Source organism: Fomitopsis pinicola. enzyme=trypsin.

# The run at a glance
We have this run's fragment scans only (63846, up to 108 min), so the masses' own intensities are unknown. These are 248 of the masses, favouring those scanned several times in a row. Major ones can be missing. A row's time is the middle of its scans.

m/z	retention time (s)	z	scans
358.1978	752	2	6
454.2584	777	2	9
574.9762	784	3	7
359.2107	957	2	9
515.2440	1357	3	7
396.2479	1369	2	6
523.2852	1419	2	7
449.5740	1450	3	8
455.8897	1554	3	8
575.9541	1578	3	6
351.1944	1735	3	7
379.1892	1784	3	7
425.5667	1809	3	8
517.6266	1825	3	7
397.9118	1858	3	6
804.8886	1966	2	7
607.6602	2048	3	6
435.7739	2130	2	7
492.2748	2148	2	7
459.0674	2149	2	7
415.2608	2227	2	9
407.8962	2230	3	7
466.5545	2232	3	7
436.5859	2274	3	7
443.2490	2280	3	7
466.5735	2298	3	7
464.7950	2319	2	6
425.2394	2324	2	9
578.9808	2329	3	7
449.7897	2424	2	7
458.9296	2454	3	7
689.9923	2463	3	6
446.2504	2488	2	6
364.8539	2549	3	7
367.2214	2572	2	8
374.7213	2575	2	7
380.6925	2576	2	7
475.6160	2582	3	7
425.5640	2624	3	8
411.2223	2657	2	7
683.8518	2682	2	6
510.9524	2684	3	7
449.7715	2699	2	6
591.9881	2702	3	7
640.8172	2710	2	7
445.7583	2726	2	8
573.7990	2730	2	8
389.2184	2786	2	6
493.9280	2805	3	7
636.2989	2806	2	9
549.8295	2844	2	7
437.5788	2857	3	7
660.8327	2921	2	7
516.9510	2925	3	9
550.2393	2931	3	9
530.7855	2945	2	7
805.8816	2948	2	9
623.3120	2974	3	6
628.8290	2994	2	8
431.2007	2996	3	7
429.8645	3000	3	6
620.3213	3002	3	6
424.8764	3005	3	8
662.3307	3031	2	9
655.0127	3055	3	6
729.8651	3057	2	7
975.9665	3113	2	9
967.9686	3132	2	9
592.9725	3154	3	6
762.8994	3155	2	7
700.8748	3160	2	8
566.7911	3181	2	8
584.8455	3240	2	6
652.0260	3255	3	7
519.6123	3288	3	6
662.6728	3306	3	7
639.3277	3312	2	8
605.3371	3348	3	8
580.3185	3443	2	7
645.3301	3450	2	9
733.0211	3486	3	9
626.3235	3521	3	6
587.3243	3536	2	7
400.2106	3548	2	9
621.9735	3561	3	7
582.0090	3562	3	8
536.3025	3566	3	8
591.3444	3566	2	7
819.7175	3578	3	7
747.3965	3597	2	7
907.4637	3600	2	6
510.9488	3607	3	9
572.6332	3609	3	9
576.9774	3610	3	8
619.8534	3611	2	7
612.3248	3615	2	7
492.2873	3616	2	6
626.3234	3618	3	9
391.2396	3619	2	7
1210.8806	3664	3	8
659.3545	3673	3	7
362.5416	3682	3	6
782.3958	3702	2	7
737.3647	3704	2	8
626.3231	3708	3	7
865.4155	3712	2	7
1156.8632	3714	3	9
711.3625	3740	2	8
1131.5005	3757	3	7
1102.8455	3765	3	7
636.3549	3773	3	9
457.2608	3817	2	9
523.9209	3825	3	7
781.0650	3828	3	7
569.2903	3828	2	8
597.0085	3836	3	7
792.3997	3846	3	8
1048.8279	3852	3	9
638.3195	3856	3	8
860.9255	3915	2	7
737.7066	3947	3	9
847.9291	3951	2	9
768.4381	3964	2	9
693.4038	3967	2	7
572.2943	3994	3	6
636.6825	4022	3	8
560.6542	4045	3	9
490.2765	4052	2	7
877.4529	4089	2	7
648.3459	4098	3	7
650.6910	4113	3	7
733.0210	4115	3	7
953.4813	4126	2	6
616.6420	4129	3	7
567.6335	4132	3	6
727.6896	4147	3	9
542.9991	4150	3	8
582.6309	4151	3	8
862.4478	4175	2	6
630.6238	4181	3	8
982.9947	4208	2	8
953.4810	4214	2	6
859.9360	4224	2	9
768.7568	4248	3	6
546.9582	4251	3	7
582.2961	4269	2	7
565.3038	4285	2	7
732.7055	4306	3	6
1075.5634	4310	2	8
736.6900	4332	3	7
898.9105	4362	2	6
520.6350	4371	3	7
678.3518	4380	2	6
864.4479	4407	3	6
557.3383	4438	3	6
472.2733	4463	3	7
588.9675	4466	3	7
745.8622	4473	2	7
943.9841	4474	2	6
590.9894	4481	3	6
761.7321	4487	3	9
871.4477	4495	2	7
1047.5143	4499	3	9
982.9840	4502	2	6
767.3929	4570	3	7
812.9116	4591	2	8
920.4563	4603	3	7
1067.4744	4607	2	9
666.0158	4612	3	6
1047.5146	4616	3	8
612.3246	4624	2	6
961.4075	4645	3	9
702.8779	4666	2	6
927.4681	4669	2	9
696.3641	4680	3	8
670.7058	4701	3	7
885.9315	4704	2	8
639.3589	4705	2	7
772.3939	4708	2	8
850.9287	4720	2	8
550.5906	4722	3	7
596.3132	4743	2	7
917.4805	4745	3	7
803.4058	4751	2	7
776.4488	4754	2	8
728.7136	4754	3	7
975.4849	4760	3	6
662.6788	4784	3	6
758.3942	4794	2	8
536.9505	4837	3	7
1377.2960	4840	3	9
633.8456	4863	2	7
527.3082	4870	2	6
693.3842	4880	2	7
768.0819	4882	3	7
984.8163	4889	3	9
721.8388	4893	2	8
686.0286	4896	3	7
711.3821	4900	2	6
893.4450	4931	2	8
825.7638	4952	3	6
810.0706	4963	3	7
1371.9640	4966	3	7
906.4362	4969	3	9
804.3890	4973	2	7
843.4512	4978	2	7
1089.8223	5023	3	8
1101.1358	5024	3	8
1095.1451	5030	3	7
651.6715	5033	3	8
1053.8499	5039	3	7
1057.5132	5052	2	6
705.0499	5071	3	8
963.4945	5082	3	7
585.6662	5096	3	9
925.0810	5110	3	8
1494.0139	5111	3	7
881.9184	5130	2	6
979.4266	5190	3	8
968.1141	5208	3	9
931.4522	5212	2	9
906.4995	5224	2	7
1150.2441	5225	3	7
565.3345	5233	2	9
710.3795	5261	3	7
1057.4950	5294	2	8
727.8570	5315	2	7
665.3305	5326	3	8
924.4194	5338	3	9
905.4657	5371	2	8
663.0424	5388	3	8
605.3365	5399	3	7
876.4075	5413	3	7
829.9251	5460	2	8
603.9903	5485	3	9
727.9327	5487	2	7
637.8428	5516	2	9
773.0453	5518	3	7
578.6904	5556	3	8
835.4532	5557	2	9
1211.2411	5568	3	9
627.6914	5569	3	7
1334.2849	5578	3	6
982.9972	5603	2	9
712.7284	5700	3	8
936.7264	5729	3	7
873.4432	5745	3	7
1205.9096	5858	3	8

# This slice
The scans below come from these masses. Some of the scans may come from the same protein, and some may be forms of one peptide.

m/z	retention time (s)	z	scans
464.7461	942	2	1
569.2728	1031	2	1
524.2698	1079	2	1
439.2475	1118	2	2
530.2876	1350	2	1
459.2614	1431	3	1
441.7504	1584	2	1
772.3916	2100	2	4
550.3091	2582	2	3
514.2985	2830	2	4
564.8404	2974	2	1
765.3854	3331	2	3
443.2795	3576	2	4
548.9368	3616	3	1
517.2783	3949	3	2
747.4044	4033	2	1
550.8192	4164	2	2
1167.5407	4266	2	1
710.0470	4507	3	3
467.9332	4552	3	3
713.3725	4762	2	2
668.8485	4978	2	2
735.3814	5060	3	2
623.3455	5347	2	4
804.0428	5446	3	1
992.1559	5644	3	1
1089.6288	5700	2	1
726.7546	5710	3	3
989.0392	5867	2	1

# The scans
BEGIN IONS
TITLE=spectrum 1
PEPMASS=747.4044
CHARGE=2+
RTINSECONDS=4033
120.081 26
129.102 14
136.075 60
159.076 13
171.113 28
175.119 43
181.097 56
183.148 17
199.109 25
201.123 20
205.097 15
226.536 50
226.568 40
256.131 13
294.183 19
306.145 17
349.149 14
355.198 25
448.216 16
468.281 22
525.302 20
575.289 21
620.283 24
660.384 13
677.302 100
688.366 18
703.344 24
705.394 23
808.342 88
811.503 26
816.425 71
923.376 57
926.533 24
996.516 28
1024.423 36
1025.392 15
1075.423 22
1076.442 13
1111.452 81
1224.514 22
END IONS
Matched peaks: {"811.503": "y9", "926.533": "y10 +D", "205.097": "b2 +FG", "306.145": "b3 +T", "129.102": "y1-H2O", "120.081": "F immonium", "136.075": "Y immonium"}
Peptide: FGTYVDGPVAAGLVK (0.90)
Probably mixed in: IPSAVGYQPTLSTDMGGMQER, charge 3, m/z 746.69; its peaks: y1 175.119, b5 468.281, b6 525.302, y5 620.283, y6 677.302, b7 688.366, y7 808.342, b8 816.425, y8 923.376, y9 1024.423, y10 1111.452

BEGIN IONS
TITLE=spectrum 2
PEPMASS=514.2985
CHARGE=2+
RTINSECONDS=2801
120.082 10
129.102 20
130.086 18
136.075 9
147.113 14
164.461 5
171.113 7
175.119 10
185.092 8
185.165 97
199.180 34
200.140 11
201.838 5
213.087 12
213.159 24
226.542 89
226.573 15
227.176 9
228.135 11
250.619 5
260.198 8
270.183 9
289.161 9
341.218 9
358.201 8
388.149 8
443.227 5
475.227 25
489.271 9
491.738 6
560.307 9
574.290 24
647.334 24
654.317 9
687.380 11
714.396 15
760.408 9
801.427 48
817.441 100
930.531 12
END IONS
Matched peaks: {"175.119": "y1 +R", "289.161": "y2 +N", "475.227": "y4 +GE", "574.290": "y5 +V", "687.380": "y6 +L", "801.427": "y7 +N", "227.176": "b2 +LL", "341.218": "b3 +N", "199.180": "a2", "270.183": "internal-LVG"}
Peptide: LLNLVGENR (0.99)

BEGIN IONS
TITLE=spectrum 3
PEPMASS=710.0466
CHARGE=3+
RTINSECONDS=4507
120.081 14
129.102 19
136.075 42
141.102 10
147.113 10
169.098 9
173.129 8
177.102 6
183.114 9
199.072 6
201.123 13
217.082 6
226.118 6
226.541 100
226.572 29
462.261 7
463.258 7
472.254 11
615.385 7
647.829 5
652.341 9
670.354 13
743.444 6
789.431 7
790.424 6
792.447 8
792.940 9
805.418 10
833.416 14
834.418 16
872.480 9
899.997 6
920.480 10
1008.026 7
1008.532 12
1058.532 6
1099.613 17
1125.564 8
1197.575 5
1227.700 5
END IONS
Matched peaks: {"147.113": "y1 +K", "615.385": "y7", "743.444": "y8 +Q", "872.480": "y9 +E", "1099.613": "y12 +GAV", "1227.700": "y13 +K", "792.447": "y17^2", "899.997": "y19^2 +SQ", "1008.026": "y21^2 +SE", "201.123": "b2 +LS", "129.102": "y1-H2O", "183.114": "b2-H2O", "173.129": "a2", "1008.532": "y21^2 isotope"}
Peptide: LSESQGADLKGAVEQAAAAALK (0.90)
Probably mixed in: VRTDPTYPAGFMDVISVEK, charge 3, m/z 709.03; its peaks: b4 472.254, b6 670.354, b7 833.416, y8 920.480, b10 1058.532

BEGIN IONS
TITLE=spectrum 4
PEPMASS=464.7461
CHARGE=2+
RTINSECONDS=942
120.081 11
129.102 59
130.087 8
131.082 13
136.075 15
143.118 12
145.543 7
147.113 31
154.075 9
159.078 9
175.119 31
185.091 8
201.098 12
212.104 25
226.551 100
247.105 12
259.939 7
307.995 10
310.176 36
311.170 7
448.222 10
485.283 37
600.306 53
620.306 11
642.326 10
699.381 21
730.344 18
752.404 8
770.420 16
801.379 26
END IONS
Matched peaks: {"175.119": "y1 +R", "485.283": "y5", "600.306": "y6 +D", "699.381": "y7 +V", "770.420": "y8 +A", "159.078": "b2 +AS", "752.404": "y8-H2O", "212.104": "b3-H2O", "311.170": "b4-H2O", "131.082": "a2"}
Peptide: ASAVDGGPVR (0.99)

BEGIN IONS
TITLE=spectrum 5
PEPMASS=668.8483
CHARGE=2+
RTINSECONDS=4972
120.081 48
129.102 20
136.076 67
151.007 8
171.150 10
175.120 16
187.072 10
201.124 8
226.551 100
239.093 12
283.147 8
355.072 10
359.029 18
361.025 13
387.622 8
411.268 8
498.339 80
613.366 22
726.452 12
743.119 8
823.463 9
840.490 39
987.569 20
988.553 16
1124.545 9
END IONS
Matched peaks: {"175.120": "y1 +R", "498.339": "y4 +PIL", "613.366": "y5 +D", "726.452": "y6 +I", "840.490": "y7 +N", "987.569": "y8 +F", "187.072": "b2 +EG", "823.463": "y7-NH3", "120.081": "F immonium", "136.076": "Y immonium"}
Peptide: EGYFNIDPILR (0.99)

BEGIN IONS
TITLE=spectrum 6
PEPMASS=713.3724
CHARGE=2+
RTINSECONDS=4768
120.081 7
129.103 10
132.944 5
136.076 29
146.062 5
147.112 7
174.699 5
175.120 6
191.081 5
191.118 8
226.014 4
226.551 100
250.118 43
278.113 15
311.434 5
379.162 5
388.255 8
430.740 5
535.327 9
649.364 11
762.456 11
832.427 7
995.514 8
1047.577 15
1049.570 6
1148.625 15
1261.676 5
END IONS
Matched peaks: {"147.112": "y1 +K", "388.255": "y4 +GLA", "535.327": "y5 +F", "649.364": "y6 +N", "762.456": "y7 +L", "1047.577": "y10 +GDI", "1148.625": "y11 +T", "278.113": "b2 +NY", "379.162": "b3 +T", "129.103": "y1-H2O", "250.118": "a2", "120.081": "F immonium", "136.076": "Y immonium"}
Peptide: NYTGDILNFGLAK (0.99)

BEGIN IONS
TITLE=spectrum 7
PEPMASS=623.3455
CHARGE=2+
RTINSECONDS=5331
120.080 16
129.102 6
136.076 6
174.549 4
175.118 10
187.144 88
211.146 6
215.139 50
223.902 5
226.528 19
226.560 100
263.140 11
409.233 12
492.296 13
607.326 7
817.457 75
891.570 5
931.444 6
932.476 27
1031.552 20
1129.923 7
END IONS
Matched peaks: {"175.118": "y1 +R", "492.296": "y4 +AFV", "607.326": "y5 +D", "817.457": "y7 +PL", "409.233": "y7^2", "932.476": "y8 +D", "1031.552": "y9 +V", "215.139": "b2 +TL", "187.144": "a2", "211.146": "internal-PL", "120.080": "F immonium"}
Peptide: TLVDPLDAFVR (0.99)

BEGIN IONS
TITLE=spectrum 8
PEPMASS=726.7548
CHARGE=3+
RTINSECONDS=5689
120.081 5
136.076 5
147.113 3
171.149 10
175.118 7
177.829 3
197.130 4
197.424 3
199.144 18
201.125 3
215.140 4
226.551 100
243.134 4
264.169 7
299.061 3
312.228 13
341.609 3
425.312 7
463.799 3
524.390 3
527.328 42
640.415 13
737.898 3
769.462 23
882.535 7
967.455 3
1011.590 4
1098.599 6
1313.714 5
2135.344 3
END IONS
Matched peaks: {"175.118": "y1 +R", "527.328": "y5", "264.169": "y5^2", "640.415": "y6 +L", "769.462": "y7 +E", "882.535": "y8 +L", "1011.590": "y9 +E", "1098.599": "y10 +S", "1313.714": "y13 +GGT", "199.144": "b2 +VV", "312.228": "b3 +L", "425.312": "b4 +L", "524.390": "b5 +V", "171.149": "a2", "215.140": "internal-EL-CO", "243.134": "internal-EL"}
Peptide: VVLLVNNLGGTSELELPGVVR (0.99)

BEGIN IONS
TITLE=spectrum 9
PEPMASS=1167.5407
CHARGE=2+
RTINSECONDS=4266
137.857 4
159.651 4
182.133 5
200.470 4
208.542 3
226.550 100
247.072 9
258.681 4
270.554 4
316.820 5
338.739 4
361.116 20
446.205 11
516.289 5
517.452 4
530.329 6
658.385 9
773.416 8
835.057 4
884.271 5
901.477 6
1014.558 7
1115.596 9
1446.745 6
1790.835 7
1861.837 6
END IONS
Matched peaks: {"530.329": "y5", "658.385": "y7 +GA", "773.416": "y8 +D", "901.477": "y9 +Q", "1014.558": "y10 +L", "1115.596": "y11 +T", "247.072": "b2 +MD", "361.116": "b3 +N"}
Peptide: MDNIAGDGDC(cam)GLTLQDGANGVLK (0.90)

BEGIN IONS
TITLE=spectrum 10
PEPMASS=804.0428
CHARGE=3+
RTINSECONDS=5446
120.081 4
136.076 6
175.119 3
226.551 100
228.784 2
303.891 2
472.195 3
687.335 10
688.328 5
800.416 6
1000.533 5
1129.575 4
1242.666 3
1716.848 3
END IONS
Matched peaks: {"175.119": "y1 +R", "687.335": "y6", "800.416": "y7 +I", "1000.533": "y9 +SL", "1129.575": "y10 +E", "1242.666": "y11 +L", "120.081": "F immonium", "136.076": "Y immonium"}
Peptide: QDYGSADLGTC(cam)LESLIGGNHFR (0.90)

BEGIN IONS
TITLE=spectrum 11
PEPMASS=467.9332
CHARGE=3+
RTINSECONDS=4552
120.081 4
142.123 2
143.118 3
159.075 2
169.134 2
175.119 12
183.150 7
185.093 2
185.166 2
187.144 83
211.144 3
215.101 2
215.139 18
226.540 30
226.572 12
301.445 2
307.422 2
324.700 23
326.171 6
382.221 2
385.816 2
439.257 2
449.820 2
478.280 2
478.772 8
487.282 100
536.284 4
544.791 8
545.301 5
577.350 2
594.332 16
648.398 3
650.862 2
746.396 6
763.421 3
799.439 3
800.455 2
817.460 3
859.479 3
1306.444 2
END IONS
Relative to scan 7, this peptide measures about 156.10 Da heavier. Recurring here: that scan's b2 and y1. Moved by the same mass, divided by the ion's charge: that scan's y4 to 648.398 (y5 here), y5 to 763.421 (y6 here), y7^2 to 487.282 (y8^2 here).
Matched peaks: {"175.119": "y1 +R", "577.350": "y4 +FVR", "648.398": "y5 +A", "324.700": "y5^2", "763.421": "y6 +D", "382.221": "y6^2", "487.282": "y8^2 +PL", "544.791": "y9^2 +D", "594.332": "y10^2 +V", "650.862": "y11^2 +L", "215.139": "b2 +TL", "746.396": "y6-NH3", "859.479": "y7-NH3", "478.280": "y8-H2O^2", "478.772": "y8-NH3^2", "536.284": "y9-NH3^2", "187.144": "a2", "183.150": "internal-PL-CO", "211.144": "internal-PL", "215.101": "internal-VD", "326.171": "internal-DPL", "120.081": "F immonium"}
Peptide: TLVDPLDAFVRR (0.99)

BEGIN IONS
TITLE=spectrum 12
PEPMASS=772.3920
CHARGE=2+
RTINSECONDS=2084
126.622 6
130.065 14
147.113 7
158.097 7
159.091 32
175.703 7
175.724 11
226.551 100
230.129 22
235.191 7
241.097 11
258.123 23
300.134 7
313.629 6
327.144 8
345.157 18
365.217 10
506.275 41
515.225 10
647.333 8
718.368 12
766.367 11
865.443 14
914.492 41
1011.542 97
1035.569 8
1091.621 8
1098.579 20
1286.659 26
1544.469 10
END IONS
Matched peaks: {"147.113": "y1 +K", "647.333": "y6", "718.368": "y7 +A", "914.492": "y9 +PV", "1011.542": "y10 +P", "506.275": "y10^2", "1098.579": "y11 +S", "1286.659": "y13 +ST", "258.123": "b2 +WA", "345.157": "b3 +S", "327.144": "b3-H2O", "515.225": "b5-H2O", "230.129": "a2", "365.217": "internal-PPVA", "159.091": "W immonium"}
Peptide: WASTSPPVASGEQVK (0.99)

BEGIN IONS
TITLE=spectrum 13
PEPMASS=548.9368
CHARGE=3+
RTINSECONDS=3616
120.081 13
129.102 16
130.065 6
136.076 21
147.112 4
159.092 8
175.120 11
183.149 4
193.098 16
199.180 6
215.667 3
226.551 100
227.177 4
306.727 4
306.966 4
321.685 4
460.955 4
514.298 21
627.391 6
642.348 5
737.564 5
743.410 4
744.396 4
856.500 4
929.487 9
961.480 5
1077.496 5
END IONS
Matched peaks: {"175.120": "y1 +R", "321.685": "y5^2", "743.410": "y6 +T", "929.487": "y7 +W", "193.098": "a2", "136.076": "Y immonium", "159.092": "W immonium"}
Peptide: GYNMIHWTPLQER (0.90)

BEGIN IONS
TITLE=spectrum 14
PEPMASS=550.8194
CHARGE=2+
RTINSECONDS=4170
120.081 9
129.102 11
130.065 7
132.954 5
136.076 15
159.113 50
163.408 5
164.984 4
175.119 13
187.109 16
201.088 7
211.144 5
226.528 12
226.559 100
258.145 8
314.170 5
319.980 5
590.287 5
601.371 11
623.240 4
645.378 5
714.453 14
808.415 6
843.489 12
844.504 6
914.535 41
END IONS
Matched peaks: {"175.119": "y1 +R", "601.371": "y5", "714.453": "y6 +L", "843.489": "y7 +E", "914.535": "y8 +A", "187.109": "b2 +SV", "258.145": "b3 +A", "159.113": "a2", "201.088": "internal-AE", "314.170": "internal-AEL"}
Peptide: SVAELAEIIR (0.99)

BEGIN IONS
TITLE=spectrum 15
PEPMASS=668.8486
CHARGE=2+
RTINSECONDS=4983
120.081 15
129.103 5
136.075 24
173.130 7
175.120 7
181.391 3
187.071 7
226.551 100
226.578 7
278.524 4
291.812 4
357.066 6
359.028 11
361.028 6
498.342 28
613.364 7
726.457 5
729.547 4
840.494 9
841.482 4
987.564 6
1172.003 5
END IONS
Same precursor as scan 5 and at about the same time. The peaks in common include that scan's b2, y1, y4, y5, y6, y7 and y8.
Matched peaks: {"175.120": "y1 +R", "498.342": "y4 +PIL", "613.364": "y5 +D", "726.457": "y6 +I", "840.494": "y7 +N", "987.564": "y8 +F", "187.071": "b2 +EG", "120.081": "F immonium", "136.075": "Y immonium"}
Peptide: EGYFNIDPILR (0.99)

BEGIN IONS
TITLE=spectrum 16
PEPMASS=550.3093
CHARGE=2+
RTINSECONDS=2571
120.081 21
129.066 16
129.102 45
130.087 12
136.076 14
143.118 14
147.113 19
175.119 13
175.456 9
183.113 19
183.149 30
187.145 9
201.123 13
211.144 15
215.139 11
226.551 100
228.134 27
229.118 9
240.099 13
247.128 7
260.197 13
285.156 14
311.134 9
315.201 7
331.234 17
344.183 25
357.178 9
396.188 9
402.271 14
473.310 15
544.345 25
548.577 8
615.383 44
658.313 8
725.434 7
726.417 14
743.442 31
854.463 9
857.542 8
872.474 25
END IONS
Compared with scan 3, the neutral mass is about 1028.51 Da lighter. Recurring here: that scan's y1, y7 and y8.
Matched peaks: {"147.113": "y1 +K", "260.197": "y2 +L", "331.234": "y3 +A", "402.271": "y4 +A", "473.310": "y5 +A", "544.345": "y6 +A", "615.383": "y7 +A", "743.442": "y8 +Q", "129.066": "b2 +GA", "228.134": "b3 +V", "357.178": "b4 +E", "129.102": "y1-H2O", "130.087": "y1-NH3", "726.417": "y8-NH3", "285.156": "internal-AAAA"}
Peptide: GAVEQAAAAALK (0.99)

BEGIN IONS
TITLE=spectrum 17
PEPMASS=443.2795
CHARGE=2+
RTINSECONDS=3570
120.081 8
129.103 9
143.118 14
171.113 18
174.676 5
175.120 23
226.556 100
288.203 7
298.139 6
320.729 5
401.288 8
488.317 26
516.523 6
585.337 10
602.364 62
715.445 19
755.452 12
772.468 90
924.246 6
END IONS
Matched peaks: {"175.120": "y1 +R", "288.203": "y2 +I", "401.288": "y3 +L", "488.317": "y4 +S", "602.364": "y5 +N", "715.445": "y6 +L", "772.468": "y7 +G", "171.113": "b2 +LG", "585.337": "y5-NH3", "143.118": "a2"}
Peptide: LGLNSLIR (0.99)

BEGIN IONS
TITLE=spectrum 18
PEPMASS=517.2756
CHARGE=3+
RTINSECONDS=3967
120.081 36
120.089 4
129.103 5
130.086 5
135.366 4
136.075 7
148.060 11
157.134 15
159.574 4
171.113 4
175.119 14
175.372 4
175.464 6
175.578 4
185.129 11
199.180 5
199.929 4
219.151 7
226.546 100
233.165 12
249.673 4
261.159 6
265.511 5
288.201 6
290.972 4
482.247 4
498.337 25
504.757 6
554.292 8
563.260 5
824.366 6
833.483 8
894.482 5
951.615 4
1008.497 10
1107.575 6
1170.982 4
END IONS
Matched peaks: {"175.119": "y1 +R", "288.201": "y2 +L", "498.337": "y4 +PI", "249.673": "y4^2", "563.260": "b5", "824.366": "b7 +FN", "120.081": "F immonium", "136.075": "Y immonium"}
Peptide: GREGYFNIDPILR (0.90)

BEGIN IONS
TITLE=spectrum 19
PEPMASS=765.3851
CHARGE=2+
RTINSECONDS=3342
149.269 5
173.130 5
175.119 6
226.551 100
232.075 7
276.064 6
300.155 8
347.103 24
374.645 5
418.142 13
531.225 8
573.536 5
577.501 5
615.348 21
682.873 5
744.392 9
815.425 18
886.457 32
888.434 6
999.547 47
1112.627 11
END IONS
Matched peaks: {"175.119": "y1 +R", "615.348": "y5", "744.392": "y6 +E", "815.425": "y7 +A", "886.457": "y8 +A", "999.547": "y9 +I", "1112.627": "y10 +I", "232.075": "b2 +AC(cam)", "347.103": "b3 +D", "418.142": "b4 +A", "531.225": "b5 +I", "276.064": "internal-C(cam)D", "300.155": "internal-DAI"}
Peptide: AC(cam)DAIIAAEPEITR (0.99)

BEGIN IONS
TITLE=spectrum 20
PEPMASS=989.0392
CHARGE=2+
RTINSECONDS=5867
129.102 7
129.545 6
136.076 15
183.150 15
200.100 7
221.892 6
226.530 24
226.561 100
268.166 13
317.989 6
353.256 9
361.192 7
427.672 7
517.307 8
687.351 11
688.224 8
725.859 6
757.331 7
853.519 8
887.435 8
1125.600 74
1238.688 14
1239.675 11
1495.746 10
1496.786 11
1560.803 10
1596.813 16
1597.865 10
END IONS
Matched peaks: {"687.351": "y5", "1125.600": "y9", "1238.688": "y10 +L", "1596.813": "y13 +TEQ", "268.166": "b3 +LGP", "136.076": "Y immonium"}
Peptide: LGPITEQLPLVETYFTR (0.90)

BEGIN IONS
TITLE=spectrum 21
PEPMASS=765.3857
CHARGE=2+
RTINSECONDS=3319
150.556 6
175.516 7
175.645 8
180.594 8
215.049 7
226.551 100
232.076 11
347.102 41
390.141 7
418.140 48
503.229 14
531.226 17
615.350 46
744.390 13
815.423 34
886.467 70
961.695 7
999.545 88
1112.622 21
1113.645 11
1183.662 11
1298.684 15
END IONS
Same precursor as scan 19 and at about the same time. Recurring here: that scan's b4, b5, y5, y6, y7, y8, y9 and y10.
Matched peaks: {"615.350": "y5", "744.390": "y6 +E", "815.423": "y7 +A", "886.467": "y8 +A", "999.545": "y9 +I", "1112.622": "y10 +I", "1183.662": "y11 +A", "1298.684": "y12 +D", "232.076": "b2 +AC(cam)", "347.102": "b3 +D", "418.140": "b4 +A", "531.226": "b5 +I", "390.141": "a4", "503.229": "a5"}
Peptide: AC(cam)DAIIAAEPEITR (0.99)

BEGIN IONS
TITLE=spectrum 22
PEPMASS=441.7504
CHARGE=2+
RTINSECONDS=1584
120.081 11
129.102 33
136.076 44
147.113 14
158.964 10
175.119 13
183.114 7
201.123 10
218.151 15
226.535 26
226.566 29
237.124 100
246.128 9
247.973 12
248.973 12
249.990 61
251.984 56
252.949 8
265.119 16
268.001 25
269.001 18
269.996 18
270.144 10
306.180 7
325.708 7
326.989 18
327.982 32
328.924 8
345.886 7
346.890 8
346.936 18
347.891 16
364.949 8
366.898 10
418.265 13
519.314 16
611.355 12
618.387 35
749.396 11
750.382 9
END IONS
Matched peaks: {"147.113": "y1 +K", "218.151": "y2 +A", "418.265": "y4 +SL", "519.314": "y5 +T", "618.387": "y6 +V", "265.119": "b2 +TY", "129.102": "y1-H2O", "201.123": "y2-NH3", "237.124": "a2", "136.076": "Y immonium"}
Peptide: TYVTSLAK (0.99)

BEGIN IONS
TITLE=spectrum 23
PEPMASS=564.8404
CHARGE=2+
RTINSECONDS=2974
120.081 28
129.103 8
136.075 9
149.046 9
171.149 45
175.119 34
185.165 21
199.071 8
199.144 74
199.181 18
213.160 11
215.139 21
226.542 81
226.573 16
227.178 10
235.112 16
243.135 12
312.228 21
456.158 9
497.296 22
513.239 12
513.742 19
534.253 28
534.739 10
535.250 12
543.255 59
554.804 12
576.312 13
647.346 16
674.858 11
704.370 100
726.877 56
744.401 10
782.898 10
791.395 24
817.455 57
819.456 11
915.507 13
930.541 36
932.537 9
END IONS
Matched peaks: {"175.119": "y1 +R", "576.312": "y6", "647.346": "y7 +A", "704.370": "y8 +G", "817.455": "y9 +L", "930.541": "y10 +I", "199.144": "b2 +VV", "312.228": "b3 +I", "171.149": "a2"}
Peptide: VVILGASSGIGR (0.99)

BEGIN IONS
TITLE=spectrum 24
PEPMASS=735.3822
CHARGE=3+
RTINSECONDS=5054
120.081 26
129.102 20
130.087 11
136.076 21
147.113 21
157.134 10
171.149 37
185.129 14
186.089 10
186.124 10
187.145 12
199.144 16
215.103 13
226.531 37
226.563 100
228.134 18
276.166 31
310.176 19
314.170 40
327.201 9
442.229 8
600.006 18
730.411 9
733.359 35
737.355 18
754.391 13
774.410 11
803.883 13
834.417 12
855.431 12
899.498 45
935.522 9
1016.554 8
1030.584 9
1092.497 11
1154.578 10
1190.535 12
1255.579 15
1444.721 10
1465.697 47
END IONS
Matched peaks: {"276.166": "y2 +TR", "834.417": "y6", "1092.497": "y8 +EE", "1255.579": "y9 +Y", "1465.697": "y11 +PL", "733.359": "y11^2", "199.144": "b2 +VV", "314.170": "b3 +D", "171.149": "a2", "327.201": "internal-VLN", "442.229": "internal-DVLN", "136.076": "Y immonium"}
Peptide: VVDVLNVPLYEEWKEDTR (0.90)

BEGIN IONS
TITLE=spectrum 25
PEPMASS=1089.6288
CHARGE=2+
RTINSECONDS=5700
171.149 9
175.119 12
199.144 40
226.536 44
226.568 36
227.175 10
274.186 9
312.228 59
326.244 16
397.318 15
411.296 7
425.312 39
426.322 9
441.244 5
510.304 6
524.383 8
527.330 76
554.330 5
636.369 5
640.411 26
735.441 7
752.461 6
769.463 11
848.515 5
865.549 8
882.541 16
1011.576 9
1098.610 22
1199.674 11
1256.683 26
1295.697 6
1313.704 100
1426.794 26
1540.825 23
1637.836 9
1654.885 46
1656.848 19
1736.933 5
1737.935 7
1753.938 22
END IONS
Same neutral mass as scan 8, at another charge and at about the same time. Recurring here: scan 8's y1, y5, y6, y7, y8, y9, y10 and y13.
Matched peaks: {"175.119": "y1 +R", "274.186": "y2 +V", "527.330": "y5 +PGV", "640.411": "y6 +L", "769.463": "y7 +E", "882.541": "y8 +L", "1011.576": "y9 +E", "1098.610": "y10 +S", "1199.674": "y11 +T", "1256.683": "y12 +G", "1313.704": "y13 +G", "1426.794": "y14 +L", "1540.825": "y15 +N", "1654.885": "y16 +N", "1753.938": "y17 +V", "199.144": "b2 +VV", "312.228": "b3 +L", "425.312": "b4 +L", "524.383": "b5 +V", "752.461": "b7 +NN", "865.549": "b8 +L", "510.304": "y5-NH3", "1295.697": "y13-H2O", "1637.836": "y16-NH3", "1736.933": "y17-NH3", "735.441": "b7-NH3", "848.515": "b8-NH3", "171.149": "a2", "397.318": "a4", "227.175": "internal-LL", "326.244": "internal-VLL", "441.244": "internal-LVNN", "1737.935": "y17-NH3 isotope"}
Peptide: VVLLVNNLGGTSELELPGVVR (0.99)

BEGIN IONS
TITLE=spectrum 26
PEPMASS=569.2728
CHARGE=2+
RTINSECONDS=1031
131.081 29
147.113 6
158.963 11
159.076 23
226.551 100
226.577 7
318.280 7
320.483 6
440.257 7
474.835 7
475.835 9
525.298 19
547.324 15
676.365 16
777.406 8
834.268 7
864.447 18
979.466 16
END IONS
Matched peaks: {"547.324": "y5", "676.365": "y6 +E", "777.406": "y7 +T", "864.447": "y8 +S", "979.466": "y9 +D", "159.076": "b2 +SA", "131.081": "a2"}
Peptide: SADSTETLSAR (0.99)

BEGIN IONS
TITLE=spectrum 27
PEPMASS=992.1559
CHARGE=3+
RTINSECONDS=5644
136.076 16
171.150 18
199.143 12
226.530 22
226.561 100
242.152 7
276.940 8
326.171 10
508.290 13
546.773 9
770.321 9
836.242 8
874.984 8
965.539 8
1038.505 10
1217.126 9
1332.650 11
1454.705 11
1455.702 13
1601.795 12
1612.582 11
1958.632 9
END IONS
Matched peaks: {"508.290": "y4", "965.539": "y8", "1454.705": "y13", "199.143": "b2 +VV", "171.150": "a2", "326.171": "internal-PDL", "136.076": "Y immonium", "1455.702": "y13 isotope"}
Peptide: VVNPDLYVC(cam)AELFTGSEDTDKLFVSR (0.60); something else (0.40)

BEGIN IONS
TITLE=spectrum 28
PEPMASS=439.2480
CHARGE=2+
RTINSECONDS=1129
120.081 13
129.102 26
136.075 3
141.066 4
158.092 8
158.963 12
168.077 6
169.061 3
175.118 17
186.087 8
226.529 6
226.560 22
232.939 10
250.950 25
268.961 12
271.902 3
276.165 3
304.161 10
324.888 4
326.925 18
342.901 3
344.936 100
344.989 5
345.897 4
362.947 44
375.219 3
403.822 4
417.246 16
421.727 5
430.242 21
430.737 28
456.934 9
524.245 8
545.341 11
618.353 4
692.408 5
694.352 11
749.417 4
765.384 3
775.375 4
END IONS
Matched peaks: {"175.118": "y1 +R", "304.161": "y2 +E", "417.246": "y3 +I", "545.341": "y4 +K", "692.408": "y5 +F", "375.219": "y6^2 +G", "186.087": "b2 +QG", "168.077": "b2-H2O", "169.061": "b2-NH3", "158.092": "a2", "430.242": "precursor-H2O^2", "430.737": "precursor-NH3^2", "120.081": "F immonium"}
Peptide: QGFKIER (0.99)

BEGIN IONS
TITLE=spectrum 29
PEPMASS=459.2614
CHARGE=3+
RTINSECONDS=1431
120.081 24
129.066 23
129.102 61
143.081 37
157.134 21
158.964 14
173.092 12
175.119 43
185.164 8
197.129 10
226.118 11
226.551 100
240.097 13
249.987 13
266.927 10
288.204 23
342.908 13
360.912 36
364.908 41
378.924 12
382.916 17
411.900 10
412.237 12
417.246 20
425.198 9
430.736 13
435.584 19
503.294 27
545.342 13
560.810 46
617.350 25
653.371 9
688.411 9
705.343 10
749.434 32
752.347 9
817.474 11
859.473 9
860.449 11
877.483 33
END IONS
Against scan 28, the neutral mass is about 498.28 Da heavier. Shared peaks include scan 28's y1, y3 and y4.
Matched peaks: {"175.119": "y1 +R", "417.246": "y3 +IE", "545.342": "y4 +K", "749.434": "y6 +GF", "877.483": "y7 +Q", "503.294": "y8^2 +K", "560.810": "y9^2 +D", "617.350": "y10^2 +L", "411.900": "y10^3", "435.584": "y11^3 +A", "143.081": "b2 +AA", "859.473": "y7-H2O", "860.449": "y7-NH3", "430.736": "y7-NH3^2", "120.081": "F immonium", "412.237": "y10^3 isotope"}
Peptide: AALDKQGFKIER (0.99)

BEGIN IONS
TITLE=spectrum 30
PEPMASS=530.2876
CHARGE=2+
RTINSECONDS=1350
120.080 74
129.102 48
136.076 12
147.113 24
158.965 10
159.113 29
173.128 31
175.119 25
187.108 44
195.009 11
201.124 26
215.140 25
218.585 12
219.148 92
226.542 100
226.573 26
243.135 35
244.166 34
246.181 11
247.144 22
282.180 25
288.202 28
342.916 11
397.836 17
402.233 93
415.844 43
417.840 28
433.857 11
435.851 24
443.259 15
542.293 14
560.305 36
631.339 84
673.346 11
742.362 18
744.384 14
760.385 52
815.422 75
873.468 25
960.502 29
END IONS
Matched peaks: {"147.113": "y1 +K", "402.233": "y4 +PAS", "560.305": "y6 +GT", "631.339": "y7 +A", "760.385": "y8 +E", "873.468": "y9 +L", "960.502": "y10 +S", "187.108": "b2 +VS", "129.102": "y1-H2O", "542.293": "y6-H2O", "282.180": "b3-H2O", "159.113": "a2"}
Peptide: VSLEAGTPASK (0.99)

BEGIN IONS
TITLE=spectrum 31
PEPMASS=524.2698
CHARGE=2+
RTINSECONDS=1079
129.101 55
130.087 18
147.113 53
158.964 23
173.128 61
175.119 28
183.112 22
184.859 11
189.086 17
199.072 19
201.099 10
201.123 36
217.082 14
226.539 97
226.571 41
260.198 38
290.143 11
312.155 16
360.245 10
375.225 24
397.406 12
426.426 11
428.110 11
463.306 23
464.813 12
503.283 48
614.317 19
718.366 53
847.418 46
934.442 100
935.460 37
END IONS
Matched peaks: {"147.113": "y1 +K", "260.198": "y2 +L", "375.225": "y3 +D", "503.283": "y5 +GA", "718.366": "y7 +SQ", "847.418": "y8 +E", "934.442": "y9 +S", "201.123": "b2 +LS", "129.101": "y1-H2O", "130.087": "y1-NH3", "614.317": "y6-NH3", "183.112": "b2-H2O", "312.155": "b3-H2O", "173.128": "a2", "189.086": "internal-SE-CO", "199.072": "internal-SE-H2O", "217.082": "internal-SE"}
Peptide: LSESQGADLK (0.99)

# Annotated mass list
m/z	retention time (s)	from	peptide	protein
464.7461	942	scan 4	ASAVDGGPVR	NAD(P)-binding protein (A0A165T8K6)
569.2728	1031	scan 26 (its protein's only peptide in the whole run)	SADSTETLSAR	Uncharacterized protein (S8FS82) (rests on one peptide)
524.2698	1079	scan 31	LSESQGADLK	Dihydroxyacetone kinase (S8FHL0)
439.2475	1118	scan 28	QGFKIER	Dihydroxyacetone kinase (S8FHL0)
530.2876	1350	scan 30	VSLEAGTPASK	Glycogen debranching enzyme (S8FR05)
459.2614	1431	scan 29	AALDKQGFKIER	Dihydroxyacetone kinase (S8FHL0)
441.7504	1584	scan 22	TYVTSLAK	Glycogen debranching enzyme (S8FR05)
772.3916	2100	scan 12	WASTSPPVASGEQVK	Dihydroxyacetone kinase (S8FHL0)
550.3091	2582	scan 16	GAVEQAAAAALK	Dihydroxyacetone kinase (S8FHL0)
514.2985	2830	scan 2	LLNLVGENR	Glycogen debranching enzyme (S8FR05)
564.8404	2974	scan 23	VVILGASSGIGR	NAD(P)-binding protein (A0A165T8K6)
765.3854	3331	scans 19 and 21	AC(cam)DAIIAAEPEITR	Dihydroxyacetone kinase (S8FHL0)
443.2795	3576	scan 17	LGLNSLIR	Glycogen debranching enzyme (S8FR05)
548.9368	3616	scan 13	GYNMIHWTPLQER	Glycogen debranching enzyme (S8FR05)
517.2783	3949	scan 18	GREGYFNIDPILR	Glycogen debranching enzyme (S8FR05)
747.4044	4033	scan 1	FGTYVDGPVAAGLVK	Glycogen debranching enzyme (S8FR05)
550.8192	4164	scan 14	SVAELAEIIR	Glycogen debranching enzyme (S8FR05)
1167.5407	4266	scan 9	MDNIAGDGDC(cam)GLTLQDGANGVLK	Dihydroxyacetone kinase (S8FHL0)
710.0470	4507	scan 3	LSESQGADLKGAVEQAAAAALK	Dihydroxyacetone kinase (S8FHL0)
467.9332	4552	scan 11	TLVDPLDAFVRR	Dihydroxyacetone kinase (S8FHL0)
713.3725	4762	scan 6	NYTGDILNFGLAK	Dihydroxyacetone kinase (S8FHL0)
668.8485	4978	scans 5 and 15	EGYFNIDPILR	Glycogen debranching enzyme (S8FR05)
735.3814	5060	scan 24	VVDVLNVPLYEEWKEDTR	Glycogen debranching enzyme (S8FR05)
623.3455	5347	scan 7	TLVDPLDAFVR	Dihydroxyacetone kinase (S8FHL0)
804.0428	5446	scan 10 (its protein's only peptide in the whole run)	QDYGSADLGTC(cam)LESLIGGNHFR	Uncharacterized protein (S8E984) (rests on one peptide)
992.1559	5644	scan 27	VVNPDLYVC(cam)AELFTGSEDTDKLFVSR (uncertain)	Glycogen debranching enzyme (S8FR05), if the peptide is right
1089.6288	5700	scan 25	VVLLVNNLGGTSELELPGVVR	Dihydroxyacetone kinase (S8FHL0)
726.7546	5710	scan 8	VVLLVNNLGGTSELELPGVVR	Dihydroxyacetone kinase (S8FHL0)
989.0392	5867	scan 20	LGPITEQLPLVETYFTR	Glycogen debranching enzyme (S8FR05)

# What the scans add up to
- Scans 1, 2, 5, 13, 14, 15, 17, 18, 20, 22, 24 and 30: 11 peptides of Glycogen debranching enzyme (FOMPIDRAFT_128035, S8FR05, Fomitopsis schrenkii). These scans cover residues 14-24, 86-98, 157-169, 336-345, 360-374, 394-411, 433-449, 521-528, 581-588 and 698-706 of its 1523 residues. Scan 27 may belong here too.
- Scans 3, 6, 7, 8, 9, 11, 12, 16, 19, 21, 25, 28, 29 and 31: 12 peptides of Dihydroxyacetone kinase (FOMPIDRAFT_1023465, S8FHL0, Fomitopsis schrenkii). These scans cover residues 108-120, 270-290, 294-305, 356-370, 400-436 and 520-553 of its 596 residues.
- Scans 4 and 23: 2 peptides of NAD(P)-binding protein (DAEQUDRAFT_762437, A0A165T8K6, Daedalea quercina). These scans cover residues 48-59 and 263-272 of its 334 residues.